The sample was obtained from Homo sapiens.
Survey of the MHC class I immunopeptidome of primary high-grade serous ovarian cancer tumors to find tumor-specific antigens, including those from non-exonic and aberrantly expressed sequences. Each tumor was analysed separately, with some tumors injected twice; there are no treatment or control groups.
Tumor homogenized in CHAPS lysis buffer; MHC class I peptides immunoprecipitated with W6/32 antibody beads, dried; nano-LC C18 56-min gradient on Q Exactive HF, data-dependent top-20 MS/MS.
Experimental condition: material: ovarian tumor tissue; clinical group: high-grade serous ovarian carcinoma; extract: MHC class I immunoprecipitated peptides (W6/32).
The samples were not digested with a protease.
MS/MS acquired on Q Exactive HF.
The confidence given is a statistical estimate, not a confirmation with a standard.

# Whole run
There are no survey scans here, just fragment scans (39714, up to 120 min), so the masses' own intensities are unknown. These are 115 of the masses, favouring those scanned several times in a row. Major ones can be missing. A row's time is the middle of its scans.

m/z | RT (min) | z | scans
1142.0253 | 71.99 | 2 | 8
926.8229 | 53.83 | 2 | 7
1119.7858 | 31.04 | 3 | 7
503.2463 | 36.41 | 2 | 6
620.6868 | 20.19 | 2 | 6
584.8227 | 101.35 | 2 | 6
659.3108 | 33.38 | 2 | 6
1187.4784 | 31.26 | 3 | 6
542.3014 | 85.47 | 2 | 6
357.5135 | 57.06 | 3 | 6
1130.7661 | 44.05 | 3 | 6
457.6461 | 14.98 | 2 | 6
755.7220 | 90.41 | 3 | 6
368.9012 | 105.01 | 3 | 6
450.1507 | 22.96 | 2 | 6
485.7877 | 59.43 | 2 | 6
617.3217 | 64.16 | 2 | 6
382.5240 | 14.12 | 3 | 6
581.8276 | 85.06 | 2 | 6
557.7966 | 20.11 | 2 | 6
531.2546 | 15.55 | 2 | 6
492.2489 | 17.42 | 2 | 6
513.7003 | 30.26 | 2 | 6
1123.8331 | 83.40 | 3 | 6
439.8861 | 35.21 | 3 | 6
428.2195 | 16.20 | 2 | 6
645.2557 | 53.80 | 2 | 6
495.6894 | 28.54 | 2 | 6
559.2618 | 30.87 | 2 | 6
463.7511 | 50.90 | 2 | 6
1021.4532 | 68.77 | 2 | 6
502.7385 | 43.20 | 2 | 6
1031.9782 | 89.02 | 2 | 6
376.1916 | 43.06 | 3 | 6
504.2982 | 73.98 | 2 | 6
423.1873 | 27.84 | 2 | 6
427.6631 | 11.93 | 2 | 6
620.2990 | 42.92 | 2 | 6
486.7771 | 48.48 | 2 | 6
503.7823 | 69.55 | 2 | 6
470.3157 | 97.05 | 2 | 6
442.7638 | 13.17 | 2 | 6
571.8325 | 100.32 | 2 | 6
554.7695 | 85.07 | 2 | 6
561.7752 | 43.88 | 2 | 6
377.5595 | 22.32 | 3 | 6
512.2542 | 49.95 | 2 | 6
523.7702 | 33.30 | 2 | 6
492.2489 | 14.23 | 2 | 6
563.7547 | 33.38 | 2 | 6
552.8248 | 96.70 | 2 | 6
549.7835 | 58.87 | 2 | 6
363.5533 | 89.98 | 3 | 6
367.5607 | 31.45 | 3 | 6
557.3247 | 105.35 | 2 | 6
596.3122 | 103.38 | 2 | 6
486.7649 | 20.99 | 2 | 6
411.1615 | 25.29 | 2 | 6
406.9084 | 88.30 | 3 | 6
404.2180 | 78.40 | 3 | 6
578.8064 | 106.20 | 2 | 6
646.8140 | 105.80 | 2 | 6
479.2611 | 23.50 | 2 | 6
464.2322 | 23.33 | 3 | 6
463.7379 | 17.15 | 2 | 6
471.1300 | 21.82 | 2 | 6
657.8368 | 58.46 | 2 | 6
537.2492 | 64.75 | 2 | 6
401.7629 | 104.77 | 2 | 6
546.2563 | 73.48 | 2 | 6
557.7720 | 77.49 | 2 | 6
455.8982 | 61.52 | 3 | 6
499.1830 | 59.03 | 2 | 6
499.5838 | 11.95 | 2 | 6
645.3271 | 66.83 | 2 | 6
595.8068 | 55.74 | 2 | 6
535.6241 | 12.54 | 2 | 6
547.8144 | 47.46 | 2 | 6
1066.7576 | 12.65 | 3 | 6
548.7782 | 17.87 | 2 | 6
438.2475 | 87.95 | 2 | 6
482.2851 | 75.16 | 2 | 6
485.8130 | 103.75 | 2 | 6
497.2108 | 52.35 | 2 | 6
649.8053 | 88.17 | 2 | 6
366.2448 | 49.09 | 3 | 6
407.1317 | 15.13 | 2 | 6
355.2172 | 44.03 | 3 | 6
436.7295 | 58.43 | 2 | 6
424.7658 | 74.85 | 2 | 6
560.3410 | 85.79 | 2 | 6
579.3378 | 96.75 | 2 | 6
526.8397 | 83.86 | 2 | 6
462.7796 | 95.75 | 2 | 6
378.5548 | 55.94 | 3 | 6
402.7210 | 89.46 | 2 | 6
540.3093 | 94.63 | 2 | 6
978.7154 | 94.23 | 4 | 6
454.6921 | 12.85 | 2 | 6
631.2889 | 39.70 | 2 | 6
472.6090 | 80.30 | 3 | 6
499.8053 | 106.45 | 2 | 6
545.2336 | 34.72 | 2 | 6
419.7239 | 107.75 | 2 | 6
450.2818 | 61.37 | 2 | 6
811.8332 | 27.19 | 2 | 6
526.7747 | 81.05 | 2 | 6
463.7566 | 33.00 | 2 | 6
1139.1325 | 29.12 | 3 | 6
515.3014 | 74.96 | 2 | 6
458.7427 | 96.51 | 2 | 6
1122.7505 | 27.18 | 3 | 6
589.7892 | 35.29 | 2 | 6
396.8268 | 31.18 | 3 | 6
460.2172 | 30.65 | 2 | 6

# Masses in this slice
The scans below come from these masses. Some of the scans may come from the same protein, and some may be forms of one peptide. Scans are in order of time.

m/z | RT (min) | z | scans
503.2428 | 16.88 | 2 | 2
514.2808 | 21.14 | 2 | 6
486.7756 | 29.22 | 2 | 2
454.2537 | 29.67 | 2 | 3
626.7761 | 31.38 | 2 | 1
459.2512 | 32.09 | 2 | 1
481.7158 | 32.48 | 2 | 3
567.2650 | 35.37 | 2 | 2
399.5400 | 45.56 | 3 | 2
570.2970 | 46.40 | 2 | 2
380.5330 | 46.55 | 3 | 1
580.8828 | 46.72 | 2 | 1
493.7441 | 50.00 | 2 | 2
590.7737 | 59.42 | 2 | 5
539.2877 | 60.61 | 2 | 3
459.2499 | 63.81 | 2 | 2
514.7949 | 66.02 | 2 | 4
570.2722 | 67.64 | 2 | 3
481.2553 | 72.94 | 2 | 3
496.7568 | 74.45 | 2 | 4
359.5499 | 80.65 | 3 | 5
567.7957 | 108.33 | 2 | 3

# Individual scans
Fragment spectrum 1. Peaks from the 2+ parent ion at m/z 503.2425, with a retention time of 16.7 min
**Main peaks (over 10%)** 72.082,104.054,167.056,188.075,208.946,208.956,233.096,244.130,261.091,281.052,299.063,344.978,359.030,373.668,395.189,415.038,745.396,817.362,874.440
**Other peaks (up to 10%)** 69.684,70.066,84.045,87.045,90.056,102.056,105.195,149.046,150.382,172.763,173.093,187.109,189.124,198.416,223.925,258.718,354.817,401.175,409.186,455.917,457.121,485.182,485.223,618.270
ID: MENSRQAVA [0.99]
From: PALM2-AKAP2 fusion protein (PALM2AKAP2, Q9Y2D5)
Peak identities: 745.396 [y7] | 817.362 [b7] | 104.054 [M immonium] | 72.082 [V immonium] | 233.096 [a2] | 261.091 [b2] | 373.668 [b6(2+)] | 874.440 [y8] | 409.186 [b7(2+)] | 618.270 [b5] | 84.045 [E-H2O immonium] | 189.124 [y2] | 102.056 [E immonium] | 90.056 [y1]

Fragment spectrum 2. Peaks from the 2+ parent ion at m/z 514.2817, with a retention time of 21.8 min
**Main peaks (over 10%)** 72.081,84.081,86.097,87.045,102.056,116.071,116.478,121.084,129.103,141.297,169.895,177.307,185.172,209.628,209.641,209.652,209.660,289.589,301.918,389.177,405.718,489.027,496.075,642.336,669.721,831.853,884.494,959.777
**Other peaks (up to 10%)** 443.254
ID: unknown

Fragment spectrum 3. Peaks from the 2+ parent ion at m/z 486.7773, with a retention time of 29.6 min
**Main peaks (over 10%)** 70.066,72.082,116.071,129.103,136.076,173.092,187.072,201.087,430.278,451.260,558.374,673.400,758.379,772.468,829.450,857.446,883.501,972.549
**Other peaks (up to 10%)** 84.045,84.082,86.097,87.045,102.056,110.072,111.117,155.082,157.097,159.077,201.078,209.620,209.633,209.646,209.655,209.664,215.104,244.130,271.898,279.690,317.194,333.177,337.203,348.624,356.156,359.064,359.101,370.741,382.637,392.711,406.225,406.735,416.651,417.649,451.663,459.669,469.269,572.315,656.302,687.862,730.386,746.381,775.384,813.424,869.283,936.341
ID: AEVDKLRAA [0.99]
From: CAP-Gly domain-containing linker protein 2 (CLIP2, Q9UDT6)
Peak identities: 972.549 [p] | 772.468 [y7] | 201.087 [b2] | 673.400 [y6] | 72.082 [V immonium] | 173.092 [a2] | 883.501 [b8] | 558.374 [y5] | 430.278 [y4] | 451.260 [y8(2+)] | 102.056 [E immonium] | 86.097 [L/I immonium] | 84.082 [K-NH3 immonium] | 406.735 [b7(2+)] | 337.203 [y6(2+)] | 317.194 [y3] | 279.690 [y5(2+)] | 215.104 [int(VD)] | 244.130 [int(DK)] | 84.045 [E-H2O immonium]

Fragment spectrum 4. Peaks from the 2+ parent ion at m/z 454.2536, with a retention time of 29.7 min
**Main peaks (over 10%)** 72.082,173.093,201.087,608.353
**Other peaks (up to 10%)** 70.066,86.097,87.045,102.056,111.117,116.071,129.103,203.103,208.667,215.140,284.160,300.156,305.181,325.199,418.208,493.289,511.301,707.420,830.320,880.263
ID: AEVPARPAP [0.99]
From: Membrane-associated guanylate kinase, WW and PDZ domain-containing protein 3 (MAGI3, Q5TCQ9)
Peak identities: 608.353 [y6] | 201.087 [b2] | 72.082 [V immonium] | 173.093 [a2] | 511.301 [y5] | 707.420 [y7] | 325.199 [int(PAR)] | 70.066 [P immonium] | 116.071 [y1] | 493.289 [int(PARPA)] | 300.156 [b3] | 102.056 [E immonium] | 284.160 [y3]

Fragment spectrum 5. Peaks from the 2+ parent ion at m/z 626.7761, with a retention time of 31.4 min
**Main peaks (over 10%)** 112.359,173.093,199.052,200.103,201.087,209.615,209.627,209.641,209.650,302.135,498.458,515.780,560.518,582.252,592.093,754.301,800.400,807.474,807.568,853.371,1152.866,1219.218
ID: AEAQVGDERDY [0.90]
From: Basal cell adhesion molecule (BCAM, P50895)
Peak identities: 201.087 [b2] | 853.371 [y7] | 754.301 [y6] | 582.252 [y4] | 173.093 [a2]

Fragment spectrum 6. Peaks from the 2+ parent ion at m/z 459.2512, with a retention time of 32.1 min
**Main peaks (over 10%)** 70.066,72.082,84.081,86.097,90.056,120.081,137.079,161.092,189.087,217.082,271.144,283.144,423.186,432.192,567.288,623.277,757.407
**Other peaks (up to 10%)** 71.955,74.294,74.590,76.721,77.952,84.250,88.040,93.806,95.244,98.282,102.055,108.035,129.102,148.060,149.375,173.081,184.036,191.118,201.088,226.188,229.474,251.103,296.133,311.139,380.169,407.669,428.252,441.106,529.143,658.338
ID: SEIKEAVAA [0.95]
From: Ribosome quality control complex subunit TCF25 (TCF25, Q9BQ70)
Peak identities: 161.092 [y2] | 72.082 [V immonium] | 90.056 [y1] | 189.087 [a2] | 217.082 [b2] | 86.097 [L/I immonium] | 84.081 [K-NH3 immonium] | 757.407 [b7] | 658.338 [b6] | 428.252 [int(KEAV)] | 102.055 [E immonium]

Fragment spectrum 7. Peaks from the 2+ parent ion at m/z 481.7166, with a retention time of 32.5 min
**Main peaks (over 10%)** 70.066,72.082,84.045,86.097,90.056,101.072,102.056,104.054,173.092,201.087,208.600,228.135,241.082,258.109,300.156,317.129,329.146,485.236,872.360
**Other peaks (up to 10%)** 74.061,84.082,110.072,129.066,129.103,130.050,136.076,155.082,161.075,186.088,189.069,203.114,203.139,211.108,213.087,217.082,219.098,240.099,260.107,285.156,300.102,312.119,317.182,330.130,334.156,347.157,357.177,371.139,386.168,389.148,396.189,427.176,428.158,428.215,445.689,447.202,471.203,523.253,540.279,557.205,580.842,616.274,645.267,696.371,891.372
ID: AEVQGMQEA [0.99]
From: Partner and localizer of BRCA2 (PALB2, Q86YC2)
Peak identities: 201.087 [b2] | 90.056 [y1] | 173.092 [a2] | 102.056 [E immonium] | 84.045 [E-H2O immonium] | 101.072 [Q immonium] | 72.082 [V immonium] | 329.146 [y3-H2O] | 258.109 [int(QE)] | 228.135 [int(VQ)] | 485.236 [b5] | 300.156 [b3] | 317.129 [int(QGM)] | 104.054 [M immonium] | 219.098 [y2] | 189.069 [int(GM)] | 161.075 [int(GM-CO)] | 285.156 [int(VQG)] | 347.157 [y3] | 645.267 [y6-H2O] | 428.215 [b4] | 330.130 [y3-NH3] | 240.099 [int(QE-H2O)] | 616.274 [b6] | 357.177 [int(EVQ)] | 260.107 [int(MQ)] | 371.139 [int(MQE-H2O)] | 186.088 [int(QG)] | 389.148 [int(MQE)]

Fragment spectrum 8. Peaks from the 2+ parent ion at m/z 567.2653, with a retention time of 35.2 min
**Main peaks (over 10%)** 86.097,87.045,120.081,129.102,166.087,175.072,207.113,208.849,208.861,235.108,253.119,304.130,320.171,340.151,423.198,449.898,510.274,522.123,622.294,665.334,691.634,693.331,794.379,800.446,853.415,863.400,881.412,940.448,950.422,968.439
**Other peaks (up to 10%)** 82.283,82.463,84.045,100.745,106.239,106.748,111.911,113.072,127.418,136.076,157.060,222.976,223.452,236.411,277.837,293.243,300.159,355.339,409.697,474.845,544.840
ID: YRQSSATSSF [0.99]
From: Keratin, type I cytoskeletal 19 (KRT19, P08727) (or a close relative)
Peak identities: 166.087 [y1] | 253.119 [y2] | 853.415 [a8] | 881.412 [b8] | 693.331 [b6] | 120.081 [F immonium] | 863.400 [b8-H2O] | 794.379 [b7] | 968.439 [b9] | 940.448 [a9] | 665.334 [a6] | 175.072 [int(SS)] | 320.171 [b2] | 235.108 [y2-H2O] | 622.294 [b5] | 340.151 [y3] | 136.076 [Y immonium] | 157.060 [int(SS-H2O)] | 84.045 [Q-NH3 immonium]

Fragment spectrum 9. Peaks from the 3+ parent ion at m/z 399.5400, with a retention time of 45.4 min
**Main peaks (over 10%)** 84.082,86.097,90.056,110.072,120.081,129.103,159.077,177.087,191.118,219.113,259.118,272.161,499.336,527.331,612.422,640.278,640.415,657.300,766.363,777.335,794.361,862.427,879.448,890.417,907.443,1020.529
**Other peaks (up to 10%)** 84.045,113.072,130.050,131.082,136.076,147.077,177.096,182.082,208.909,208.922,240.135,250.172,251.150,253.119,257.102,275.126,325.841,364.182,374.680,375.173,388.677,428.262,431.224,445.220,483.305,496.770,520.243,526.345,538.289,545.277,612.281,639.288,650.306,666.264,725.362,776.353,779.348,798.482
ID: KEFDHHLLSA [0.99]
From: Alpha-protein kinase 1 (ALPK1, Q96QP1)
Peak identities: 159.077 [y2-H2O] | 86.097 [L/I immonium] | 794.361 [b6] | 110.072 [H immonium] | 907.443 [b7] | 177.087 [y2] | 879.448 [a7] | 777.335 [b6-NH3] | 90.056 [y1] | 84.082 [K-NH3 immonium] | 657.300 [b5] | 766.363 [a6] | 890.417 [b7-NH3] | 1020.529 [b8] | 120.081 [F immonium] | 640.278 [b5-NH3] | 272.161 [y3-H2O] | 240.135 [b2-H2O] | 520.243 [b4] | 445.220 [b7-H2O(2+)] | 545.277 [b9-H2O(2+)] | 251.150 [int(HL)] | 776.353 [b6-H2O] | 84.045 [E-H2O immonium] | 388.677 [b6-H2O(2+)] | 275.126 [int(HH)] | 639.288 [b5-H2O]

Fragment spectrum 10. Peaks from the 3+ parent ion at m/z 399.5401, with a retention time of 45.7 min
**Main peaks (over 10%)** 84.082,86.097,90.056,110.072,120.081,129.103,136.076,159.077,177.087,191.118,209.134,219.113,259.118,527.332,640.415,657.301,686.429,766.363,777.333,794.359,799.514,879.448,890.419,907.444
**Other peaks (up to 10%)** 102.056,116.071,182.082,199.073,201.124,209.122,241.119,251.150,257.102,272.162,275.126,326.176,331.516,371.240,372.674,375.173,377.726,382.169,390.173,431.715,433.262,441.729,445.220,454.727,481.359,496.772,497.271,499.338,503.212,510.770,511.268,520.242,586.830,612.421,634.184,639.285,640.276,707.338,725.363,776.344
Same precursor as scan 9 and at about the same time. Shared peaks include scan 9's b4, b5, b6, b7, y1 and y2.
ID: KEFDHHLLSA [0.99]
From: Alpha-protein kinase 1 (ALPK1, Q96QP1)
Peak identities: 794.359 [b6] | 86.097 [L/I immonium] | 907.444 [b7] | 110.072 [H immonium] | 879.448 [a7] | 177.087 [y2] | 159.077 [y2-H2O] | 90.056 [y1] | 657.301 [b5] | 84.082 [K-NH3 immonium] | 766.363 [a6] | 777.333 [b6-NH3] | 890.419 [b7-NH3] | 120.081 [F immonium] | 640.276 [b5-NH3] | 520.242 [b4] | 776.344 [b6-H2O] | 201.124 [int(LS)] | 445.220 [b7-H2O(2+)] | 275.126 [int(HH)] | 272.162 [y3-H2O] | 102.056 [E immonium] | 241.119 [b2-NH3] | 639.285 [b5-H2O] | 503.212 [b4-NH3] | 510.770 [b8(2+)] | 251.150 [int(HL)]

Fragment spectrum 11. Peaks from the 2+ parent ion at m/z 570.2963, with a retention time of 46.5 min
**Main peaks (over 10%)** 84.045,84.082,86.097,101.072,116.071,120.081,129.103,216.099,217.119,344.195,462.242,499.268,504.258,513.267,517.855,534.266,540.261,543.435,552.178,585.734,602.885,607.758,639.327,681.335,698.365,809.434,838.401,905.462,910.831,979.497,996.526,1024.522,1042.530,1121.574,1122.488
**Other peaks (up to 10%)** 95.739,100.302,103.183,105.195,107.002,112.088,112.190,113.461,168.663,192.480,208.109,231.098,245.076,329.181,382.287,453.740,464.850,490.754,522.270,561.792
ID: TERFFKNTP [0.99]
From: Eukaryotic translation initiation factor 3 subunit L (EIF3L, Q9Y262)
Peak identities: 1024.522 [b8] | 809.434 [b6] | 116.071 [y1] | 681.335 [b5] | 217.119 [y2] | 996.526 [a8] | 84.082 [K-NH3 immonium] | 905.462 [b7-H2O] | 504.258 [b8-NH3(2+)] | 120.081 [F immonium] | 84.045 [E-H2O immonium] | 534.266 [b4] | 462.242 [b7(2+)] | 344.195 [int(KNT)] | 231.098 [b2] | 112.088 [R-NH3 immonium]

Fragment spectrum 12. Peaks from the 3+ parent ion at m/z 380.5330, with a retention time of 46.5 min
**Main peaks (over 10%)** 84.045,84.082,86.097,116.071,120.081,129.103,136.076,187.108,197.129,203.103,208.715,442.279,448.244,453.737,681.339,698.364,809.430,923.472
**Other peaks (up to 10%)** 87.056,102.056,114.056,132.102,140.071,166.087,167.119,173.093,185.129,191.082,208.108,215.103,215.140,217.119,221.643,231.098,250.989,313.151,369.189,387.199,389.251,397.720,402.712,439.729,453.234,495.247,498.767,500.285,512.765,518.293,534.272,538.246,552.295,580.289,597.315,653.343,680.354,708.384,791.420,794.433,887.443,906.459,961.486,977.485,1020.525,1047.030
The same neutral mass as scan 11, in a different charge state and at about the same time. Recurring here: scan 11's b2, b4, b5, b6, y1 and y2.
ID: TERFFKNTP [0.99]
From: Eukaryotic translation initiation factor 3 subunit L (EIF3L, Q9Y262)
Peak identities: 116.071 [y1] | 923.472 [b7] | 84.045 [E-H2O immonium] | 681.339 [b5] | 84.082 [K-NH3 immonium] | 120.081 [F immonium] | 809.430 [b6] | 203.103 [a2] | 453.234 [b7-H2O(2+)] | 387.199 [b3] | 653.343 [a5] | 102.056 [E immonium] | 87.056 [N immonium] | 1020.525 [y8-H2O] | 231.098 [b2] | 580.289 [int(ERFF)] | 369.189 [b3-H2O] | 791.420 [b6-H2O] | 217.119 [y2] | 534.272 [b4] | 906.459 [b7-NH3] | 313.151 [y3-H2O] | 512.765 [b8(2+)]

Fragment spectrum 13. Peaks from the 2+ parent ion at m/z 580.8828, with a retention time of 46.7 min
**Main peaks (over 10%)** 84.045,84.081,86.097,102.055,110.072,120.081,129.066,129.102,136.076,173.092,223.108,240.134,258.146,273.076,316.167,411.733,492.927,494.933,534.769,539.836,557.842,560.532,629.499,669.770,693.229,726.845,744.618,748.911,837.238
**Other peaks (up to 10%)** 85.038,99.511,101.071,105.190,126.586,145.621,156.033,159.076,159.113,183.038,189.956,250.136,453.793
ID: no reliable match

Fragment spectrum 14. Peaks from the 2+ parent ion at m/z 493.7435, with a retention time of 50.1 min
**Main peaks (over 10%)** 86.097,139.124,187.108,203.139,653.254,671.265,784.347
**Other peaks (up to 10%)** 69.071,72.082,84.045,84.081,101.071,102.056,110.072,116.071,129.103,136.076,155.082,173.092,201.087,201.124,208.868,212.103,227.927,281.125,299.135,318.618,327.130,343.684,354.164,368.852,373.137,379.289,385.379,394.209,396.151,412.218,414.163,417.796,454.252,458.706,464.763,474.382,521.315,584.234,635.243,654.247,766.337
ID: QEDPNSIIA [0.95]
From: NAD(P) transhydrogenase, mitochondrial (NNT, Q13423)
Peak identities: 86.097 [L/I immonium] | 203.139 [y2] | 671.265 [b6] | 784.347 [b7] | 653.254 [b6-H2O] | 766.337 [b7-H2O] | 212.103 [int(PN)] | 299.135 [int(PNS)] | 281.125 [int(PNS-H2O)] | 373.137 [b3] | 327.130 [int(DPN)] | 101.071 [a1] | 584.234 [b5] | 102.056 [E immonium] | 412.218 [int(PNSI)] | 84.045 [E-H2O immonium] | 414.163 [int(DPNS)] | 201.124 [int(SI)]

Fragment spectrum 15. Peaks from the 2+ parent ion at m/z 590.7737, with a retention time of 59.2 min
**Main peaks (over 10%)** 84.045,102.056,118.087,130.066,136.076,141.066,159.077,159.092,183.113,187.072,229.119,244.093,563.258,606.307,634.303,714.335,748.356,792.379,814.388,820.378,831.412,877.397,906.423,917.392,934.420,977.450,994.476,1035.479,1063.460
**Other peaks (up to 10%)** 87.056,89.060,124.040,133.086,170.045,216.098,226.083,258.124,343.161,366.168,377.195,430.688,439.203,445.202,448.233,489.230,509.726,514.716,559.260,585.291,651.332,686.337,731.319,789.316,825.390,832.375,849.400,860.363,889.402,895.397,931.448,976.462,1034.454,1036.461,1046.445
ID: GEYGRAWNEV [0.99]
From: Armadillo repeat-containing protein 3 (ARMC3, Q5W041)
Peak identities: 934.420 [b8] | 994.476 [y8] | 136.076 [Y immonium] | 1063.460 [b9] | 831.412 [y7] | 159.077 [a2] | 229.119 [y2-H2O] | 820.378 [b7] | 187.072 [b2] | 102.056 [E immonium] | 977.450 [y8-NH3] | 792.379 [a7] | 118.087 [y1] | 814.388 [y7-NH3] | 917.392 [b8-NH3] | 244.093 [int(NE)] | 634.303 [b6] | 906.423 [a8] | 159.092 [W immonium] | 563.258 [b5] | 84.045 [E-H2O immonium] | 226.083 [int(NE-H2O)] | 216.098 [int(NE-CO)] | 87.056 [N immonium] | 489.230 [y8-NH3(2+)] | 258.124 [int(AW)] | 976.462 [y8-H2O] | 1046.445 [b9-NH3] | 448.233 [int(YGRA)] | 377.195 [int(YGR)] | 343.161 [y3-H2O]

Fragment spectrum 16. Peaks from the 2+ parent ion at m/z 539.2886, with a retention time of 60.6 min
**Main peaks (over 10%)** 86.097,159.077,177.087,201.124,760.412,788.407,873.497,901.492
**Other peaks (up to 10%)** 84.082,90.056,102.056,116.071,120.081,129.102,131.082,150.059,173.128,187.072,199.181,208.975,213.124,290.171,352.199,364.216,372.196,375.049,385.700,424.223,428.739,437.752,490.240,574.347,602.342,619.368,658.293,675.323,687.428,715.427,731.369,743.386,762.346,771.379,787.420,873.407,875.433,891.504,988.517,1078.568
ID: GEFRQGLISA [0.99]
From: E3 ubiquitin-protein ligase ZNF598 (ZNF598, Q86UK7)
Peak identities: 788.407 [b7] | 177.087 [y2] | 86.097 [L/I immonium] | 873.497 [y8-H2O] | 760.412 [a7] | 901.492 [b8] | 159.077 [a2] | 201.124 [int(IS)] | 675.323 [b6] | 120.081 [F immonium] | 490.240 [b4] | 988.517 [b9] | 187.072 [b2] | 102.056 [E immonium] | 891.504 [y8] | 90.056 [y1] | 290.171 [y3] | 173.128 [int(IS-CO)] | 771.379 [b7-NH3] | 385.700 [b7-H2O(2+)] | 658.293 [b6-NH3]

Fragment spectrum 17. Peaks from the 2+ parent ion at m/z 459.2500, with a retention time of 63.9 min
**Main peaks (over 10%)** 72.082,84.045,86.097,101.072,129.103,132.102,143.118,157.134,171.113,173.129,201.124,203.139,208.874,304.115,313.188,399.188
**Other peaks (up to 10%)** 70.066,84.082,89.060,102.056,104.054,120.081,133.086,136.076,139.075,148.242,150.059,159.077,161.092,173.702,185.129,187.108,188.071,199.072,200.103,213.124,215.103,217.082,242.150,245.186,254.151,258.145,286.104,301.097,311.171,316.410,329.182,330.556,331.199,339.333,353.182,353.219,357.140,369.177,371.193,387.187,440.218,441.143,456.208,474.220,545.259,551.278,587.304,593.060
ID: AVSESIQAL [0.99]
From: Adenylyl cyclase-associated protein 1 (CAP1, Q01518)
Peak identities: 86.097 [L/I immonium] | 132.102 [y1] | 143.118 [a2] | 203.139 [y2] | 72.082 [V immonium] | 171.113 [b2] | 101.072 [Q immonium] | 84.045 [E-H2O immonium] | 173.129 [int(SI-CO)] | 304.115 [int(SES)] | 313.188 [y3-H2O] | 201.124 [int(SI)] | 242.150 [int(IQ)] | 286.104 [int(SES-H2O)] | 387.187 [b4] | 329.182 [int(SIQ)] | 200.103 [int(QA)] | 587.304 [b6] | 369.177 [b4-H2O] | 456.208 [b5-H2O] | 474.220 [b5] | 331.199 [y3] | 217.082 [int(SE)] | 311.171 [int(SIQ-H2O)] | 199.072 [int(SE-H2O)] | 185.129 [y2-H2O] | 258.145 [b3] | 102.056 [E immonium] | 187.108 [int(VS)]

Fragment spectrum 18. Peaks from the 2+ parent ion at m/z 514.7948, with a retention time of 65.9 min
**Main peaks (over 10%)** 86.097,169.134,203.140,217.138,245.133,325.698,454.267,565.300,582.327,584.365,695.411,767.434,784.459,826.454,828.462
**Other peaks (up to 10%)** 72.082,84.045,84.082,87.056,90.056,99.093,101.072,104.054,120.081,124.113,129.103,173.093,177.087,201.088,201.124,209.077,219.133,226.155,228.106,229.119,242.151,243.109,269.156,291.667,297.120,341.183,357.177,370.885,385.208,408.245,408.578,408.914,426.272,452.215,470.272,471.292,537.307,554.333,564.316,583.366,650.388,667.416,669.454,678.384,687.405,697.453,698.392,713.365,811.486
ID: IMPKDIQLA [0.98]
From: Histone H3.3 (H3-3A, P84243) (or a close relative)
Peak identities: 217.138 [a2] | 86.097 [L/I immonium] | 784.459 [y7] | 582.327 [int(PKDIQ)] | 695.411 [int(PKDIQL)] | 245.133 [b2] | 203.140 [y2] | 826.454 [b7] | 454.267 [int(PKDI)] | 767.434 [y7-NH3] | 341.183 [b6-NH3(2+)] | 226.155 [int(PK)] | 357.177 [int(DIQ)] | 90.056 [y1] | 104.054 [M immonium] | 84.045 [Q-NH3 immonium] | 101.072 [Q immonium] | 426.272 [y4-H2O] | 698.392 [b6] | 84.082 [K-NH3 immonium] | 687.405 [y6] | 242.151 [int(IQ)] | 229.119 [int(DI)] | 201.124 [int(DI-CO)]

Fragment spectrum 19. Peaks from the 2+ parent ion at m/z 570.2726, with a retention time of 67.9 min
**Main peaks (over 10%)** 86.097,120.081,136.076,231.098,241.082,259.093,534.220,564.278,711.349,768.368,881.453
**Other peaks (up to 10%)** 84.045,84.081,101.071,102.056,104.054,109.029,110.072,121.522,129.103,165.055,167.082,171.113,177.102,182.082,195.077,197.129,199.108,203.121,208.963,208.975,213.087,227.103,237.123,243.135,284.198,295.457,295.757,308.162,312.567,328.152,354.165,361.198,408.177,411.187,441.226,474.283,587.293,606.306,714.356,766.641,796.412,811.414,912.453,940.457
ID: EELGFRPEY [0.99]
From: Poly [ADP-ribose] polymerase 1 (PARP1, P09874)
Peak identities: 768.368 [y6] | 881.453 [y7] | 86.097 [L/I immonium] | 711.349 [y5] | 231.098 [a2] | 259.093 [b2] | 564.278 [y4] | 241.082 [b2-H2O] | 136.076 [Y immonium] | 120.081 [F immonium] | 182.082 [y1] | 84.045 [E-H2O immonium] | 354.165 [b3-H2O] | 361.198 [int(GFR)] | 227.103 [int(PE)] | 102.056 [a1] | 199.108 [int(PE-CO)] | 714.356 [b6-H2O] | 408.177 [y3] | 940.457 [b8-H2O] | 411.187 [b4-H2O] | 811.414 [b7-H2O] | 441.226 [y7(2+)] | 474.283 [int(LGFR)] | 243.135 [int(EL)] | 171.113 [int(LG)]

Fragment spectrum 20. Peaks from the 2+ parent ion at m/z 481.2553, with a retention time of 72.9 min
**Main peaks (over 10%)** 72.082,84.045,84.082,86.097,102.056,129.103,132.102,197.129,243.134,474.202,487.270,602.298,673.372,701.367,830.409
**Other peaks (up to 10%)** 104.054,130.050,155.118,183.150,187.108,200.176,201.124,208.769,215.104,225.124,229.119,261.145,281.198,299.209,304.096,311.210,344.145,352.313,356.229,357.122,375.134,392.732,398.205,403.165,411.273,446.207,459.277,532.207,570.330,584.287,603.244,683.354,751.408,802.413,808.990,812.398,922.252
ID: KVAGMDVEL [0.99]
From: 14-3-3 protein epsilon (YWHAE, P62258)
Peak identities: 132.102 [y1] | 86.097 [L/I immonium] | 243.134 [y2-H2O] | 602.298 [b6] | 102.056 [E immonium] | 701.367 [b7] | 72.082 [V immonium] | 830.409 [b8] | 84.082 [K-NH3 immonium] | 673.372 [a7] | 84.045 [E-H2O immonium] | 487.270 [b5] | 375.134 [int(AGMD)] | 261.145 [y2] | 187.108 [int(DV-CO)] | 229.119 [int(VE)] | 584.287 [b6-H2O] | 200.176 [a2] | 104.054 [M immonium] | 802.413 [a8] | 812.398 [b8-H2O] | 403.165 [int(GMDV)] | 304.096 [int(GMD)] | 299.209 [b3] | 356.229 [b4] | 215.104 [int(DV)] | 683.354 [b7-H2O] | 459.277 [a5] | 281.198 [b3-H2O] | 201.124 [int(VE-CO)] | 344.145 [int(DVE)]

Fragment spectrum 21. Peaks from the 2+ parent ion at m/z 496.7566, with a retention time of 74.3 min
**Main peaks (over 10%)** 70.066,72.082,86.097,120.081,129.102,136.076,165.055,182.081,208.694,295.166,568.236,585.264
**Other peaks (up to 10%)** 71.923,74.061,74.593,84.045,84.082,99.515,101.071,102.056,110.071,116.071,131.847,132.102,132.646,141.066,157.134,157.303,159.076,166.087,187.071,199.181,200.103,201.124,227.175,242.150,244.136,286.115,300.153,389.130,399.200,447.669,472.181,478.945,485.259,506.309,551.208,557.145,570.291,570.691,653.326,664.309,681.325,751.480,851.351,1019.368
ID: GENGNIILY [0.99]
From: Protein transport protein Sec31A (SEC31A, O94979)
Peak identities: 86.097 [L/I immonium] | 182.081 [y1] | 136.076 [Y immonium] | 295.166 [y2] | 568.236 [b6-NH3] | 585.264 [b6] | 187.071 [b2] | 159.076 [a2] | 199.181 [int(II-CO)] | 681.325 [b7-NH3] | 286.115 [int(NGN)] | 84.045 [E-H2O immonium] | 399.200 [int(NGNI)] | 227.175 [int(II)] | 472.181 [b5] | 102.056 [E immonium]

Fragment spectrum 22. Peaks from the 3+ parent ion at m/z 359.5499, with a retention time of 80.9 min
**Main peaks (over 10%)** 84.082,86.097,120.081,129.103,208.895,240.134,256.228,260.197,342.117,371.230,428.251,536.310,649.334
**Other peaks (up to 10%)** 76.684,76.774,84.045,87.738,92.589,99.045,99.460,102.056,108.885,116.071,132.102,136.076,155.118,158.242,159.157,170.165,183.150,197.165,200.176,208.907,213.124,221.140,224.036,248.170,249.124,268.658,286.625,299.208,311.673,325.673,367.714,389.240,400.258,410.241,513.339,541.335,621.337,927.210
ID: KVAELFEKL [0.99]
From: Sorting nexin-5 (SNX5, Q9Y5X3)
Peak identities: 86.097 [L/I immonium] | 120.081 [F immonium] | 84.082 [K-NH3 immonium] | 260.197 [y2] | 428.251 [b4] | 536.310 [y4] | 371.230 [y3-H2O] | 102.056 [E immonium] | 84.045 [E-H2O immonium] | 389.240 [y3] | 132.102 [y1] | 299.208 [b3] | 541.335 [b5] | 513.339 [a5] | 410.241 [b4-H2O] | 268.658 [y4(2+)] | 400.258 [a4] | 200.176 [a2]

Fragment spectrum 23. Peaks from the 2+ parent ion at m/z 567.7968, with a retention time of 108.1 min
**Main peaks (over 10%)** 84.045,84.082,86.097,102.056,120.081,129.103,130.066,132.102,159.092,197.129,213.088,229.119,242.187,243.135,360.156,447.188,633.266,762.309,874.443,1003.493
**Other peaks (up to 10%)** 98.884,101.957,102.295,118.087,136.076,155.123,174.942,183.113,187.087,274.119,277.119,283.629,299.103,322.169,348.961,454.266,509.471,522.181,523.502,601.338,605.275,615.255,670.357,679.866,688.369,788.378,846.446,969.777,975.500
ID: KLPDFSWEL [0.99]
From: Armadillo repeat-containing protein 3 (ARMC3, Q5W041)
Peak identities: 86.097 [L/I immonium] | 132.102 [y1] | 243.135 [y2-H2O] | 159.092 [W immonium] | 874.443 [b7] | 102.056 [E immonium] | 120.081 [F immonium] | 633.266 [int(PDFSW)] | 762.309 [int(PDFSWE)] | 84.082 [K-NH3 immonium] | 447.188 [int(PDFS)] | 360.156 [int(PDF)] | 84.045 [E-H2O immonium] | 242.187 [b2] | 1003.493 [b8] | 213.088 [int(PD)] | 601.338 [b5] | 975.500 [a8] | 454.266 [b4] | 274.119 [int(SW)] | 670.357 [b6-H2O] | 688.369 [b6]

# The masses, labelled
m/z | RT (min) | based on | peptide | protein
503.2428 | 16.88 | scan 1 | MENSRQAVA | PALM2AKAP2
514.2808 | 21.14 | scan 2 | unassigned | -
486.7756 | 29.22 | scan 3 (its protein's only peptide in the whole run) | AEVDKLRAA | CLIP2 (rests on one peptide)
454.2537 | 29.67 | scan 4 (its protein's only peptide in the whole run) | AEVPARPAP | MAGI3 (rests on one peptide)
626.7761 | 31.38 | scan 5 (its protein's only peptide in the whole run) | AEAQVGDERDY | BCAM (rests on one peptide)
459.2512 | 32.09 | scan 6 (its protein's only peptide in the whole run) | SEIKEAVAA | TCF25 (rests on one peptide)
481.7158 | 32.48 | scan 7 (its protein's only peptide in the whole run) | AEVQGMQEA | PALB2 (rests on one peptide)
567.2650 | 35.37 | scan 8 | YRQSSATSSF | KRT19 (or a close relative)
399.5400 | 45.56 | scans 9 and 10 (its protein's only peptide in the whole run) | KEFDHHLLSA | ALPK1 (rests on one peptide)
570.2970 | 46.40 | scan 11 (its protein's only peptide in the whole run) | TERFFKNTP | EIF3L (rests on one peptide)
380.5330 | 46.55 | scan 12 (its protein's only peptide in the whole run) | TERFFKNTP | EIF3L (rests on one peptide)
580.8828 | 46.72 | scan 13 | unassigned | -
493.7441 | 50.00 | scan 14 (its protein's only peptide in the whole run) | QEDPNSIIA | NNT (rests on one peptide)
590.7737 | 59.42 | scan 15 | GEYGRAWNEV | ARMC3
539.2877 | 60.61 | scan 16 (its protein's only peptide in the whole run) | GEFRQGLISA | ZNF598 (rests on one peptide)
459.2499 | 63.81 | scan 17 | AVSESIQAL | CAP1
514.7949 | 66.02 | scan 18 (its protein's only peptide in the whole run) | IMPKDIQLA | H3-3A (or a close relative) (rests on one peptide)
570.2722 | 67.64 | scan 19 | EELGFRPEY | PARP1
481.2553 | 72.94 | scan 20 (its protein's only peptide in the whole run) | KVAGMDVEL | YWHAE (rests on one peptide)
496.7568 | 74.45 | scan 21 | GENGNIILY | SEC31A
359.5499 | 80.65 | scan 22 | KVAELFEKL | SNX5
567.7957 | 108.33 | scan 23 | KLPDFSWEL | ARMC3

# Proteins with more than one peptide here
- Scans 15 and 23: 2 peptides of Armadillo repeat-containing protein 3 (ARMC3, Q5W041). These scans cover residues 763-771 and 818-827 of its 872 residues.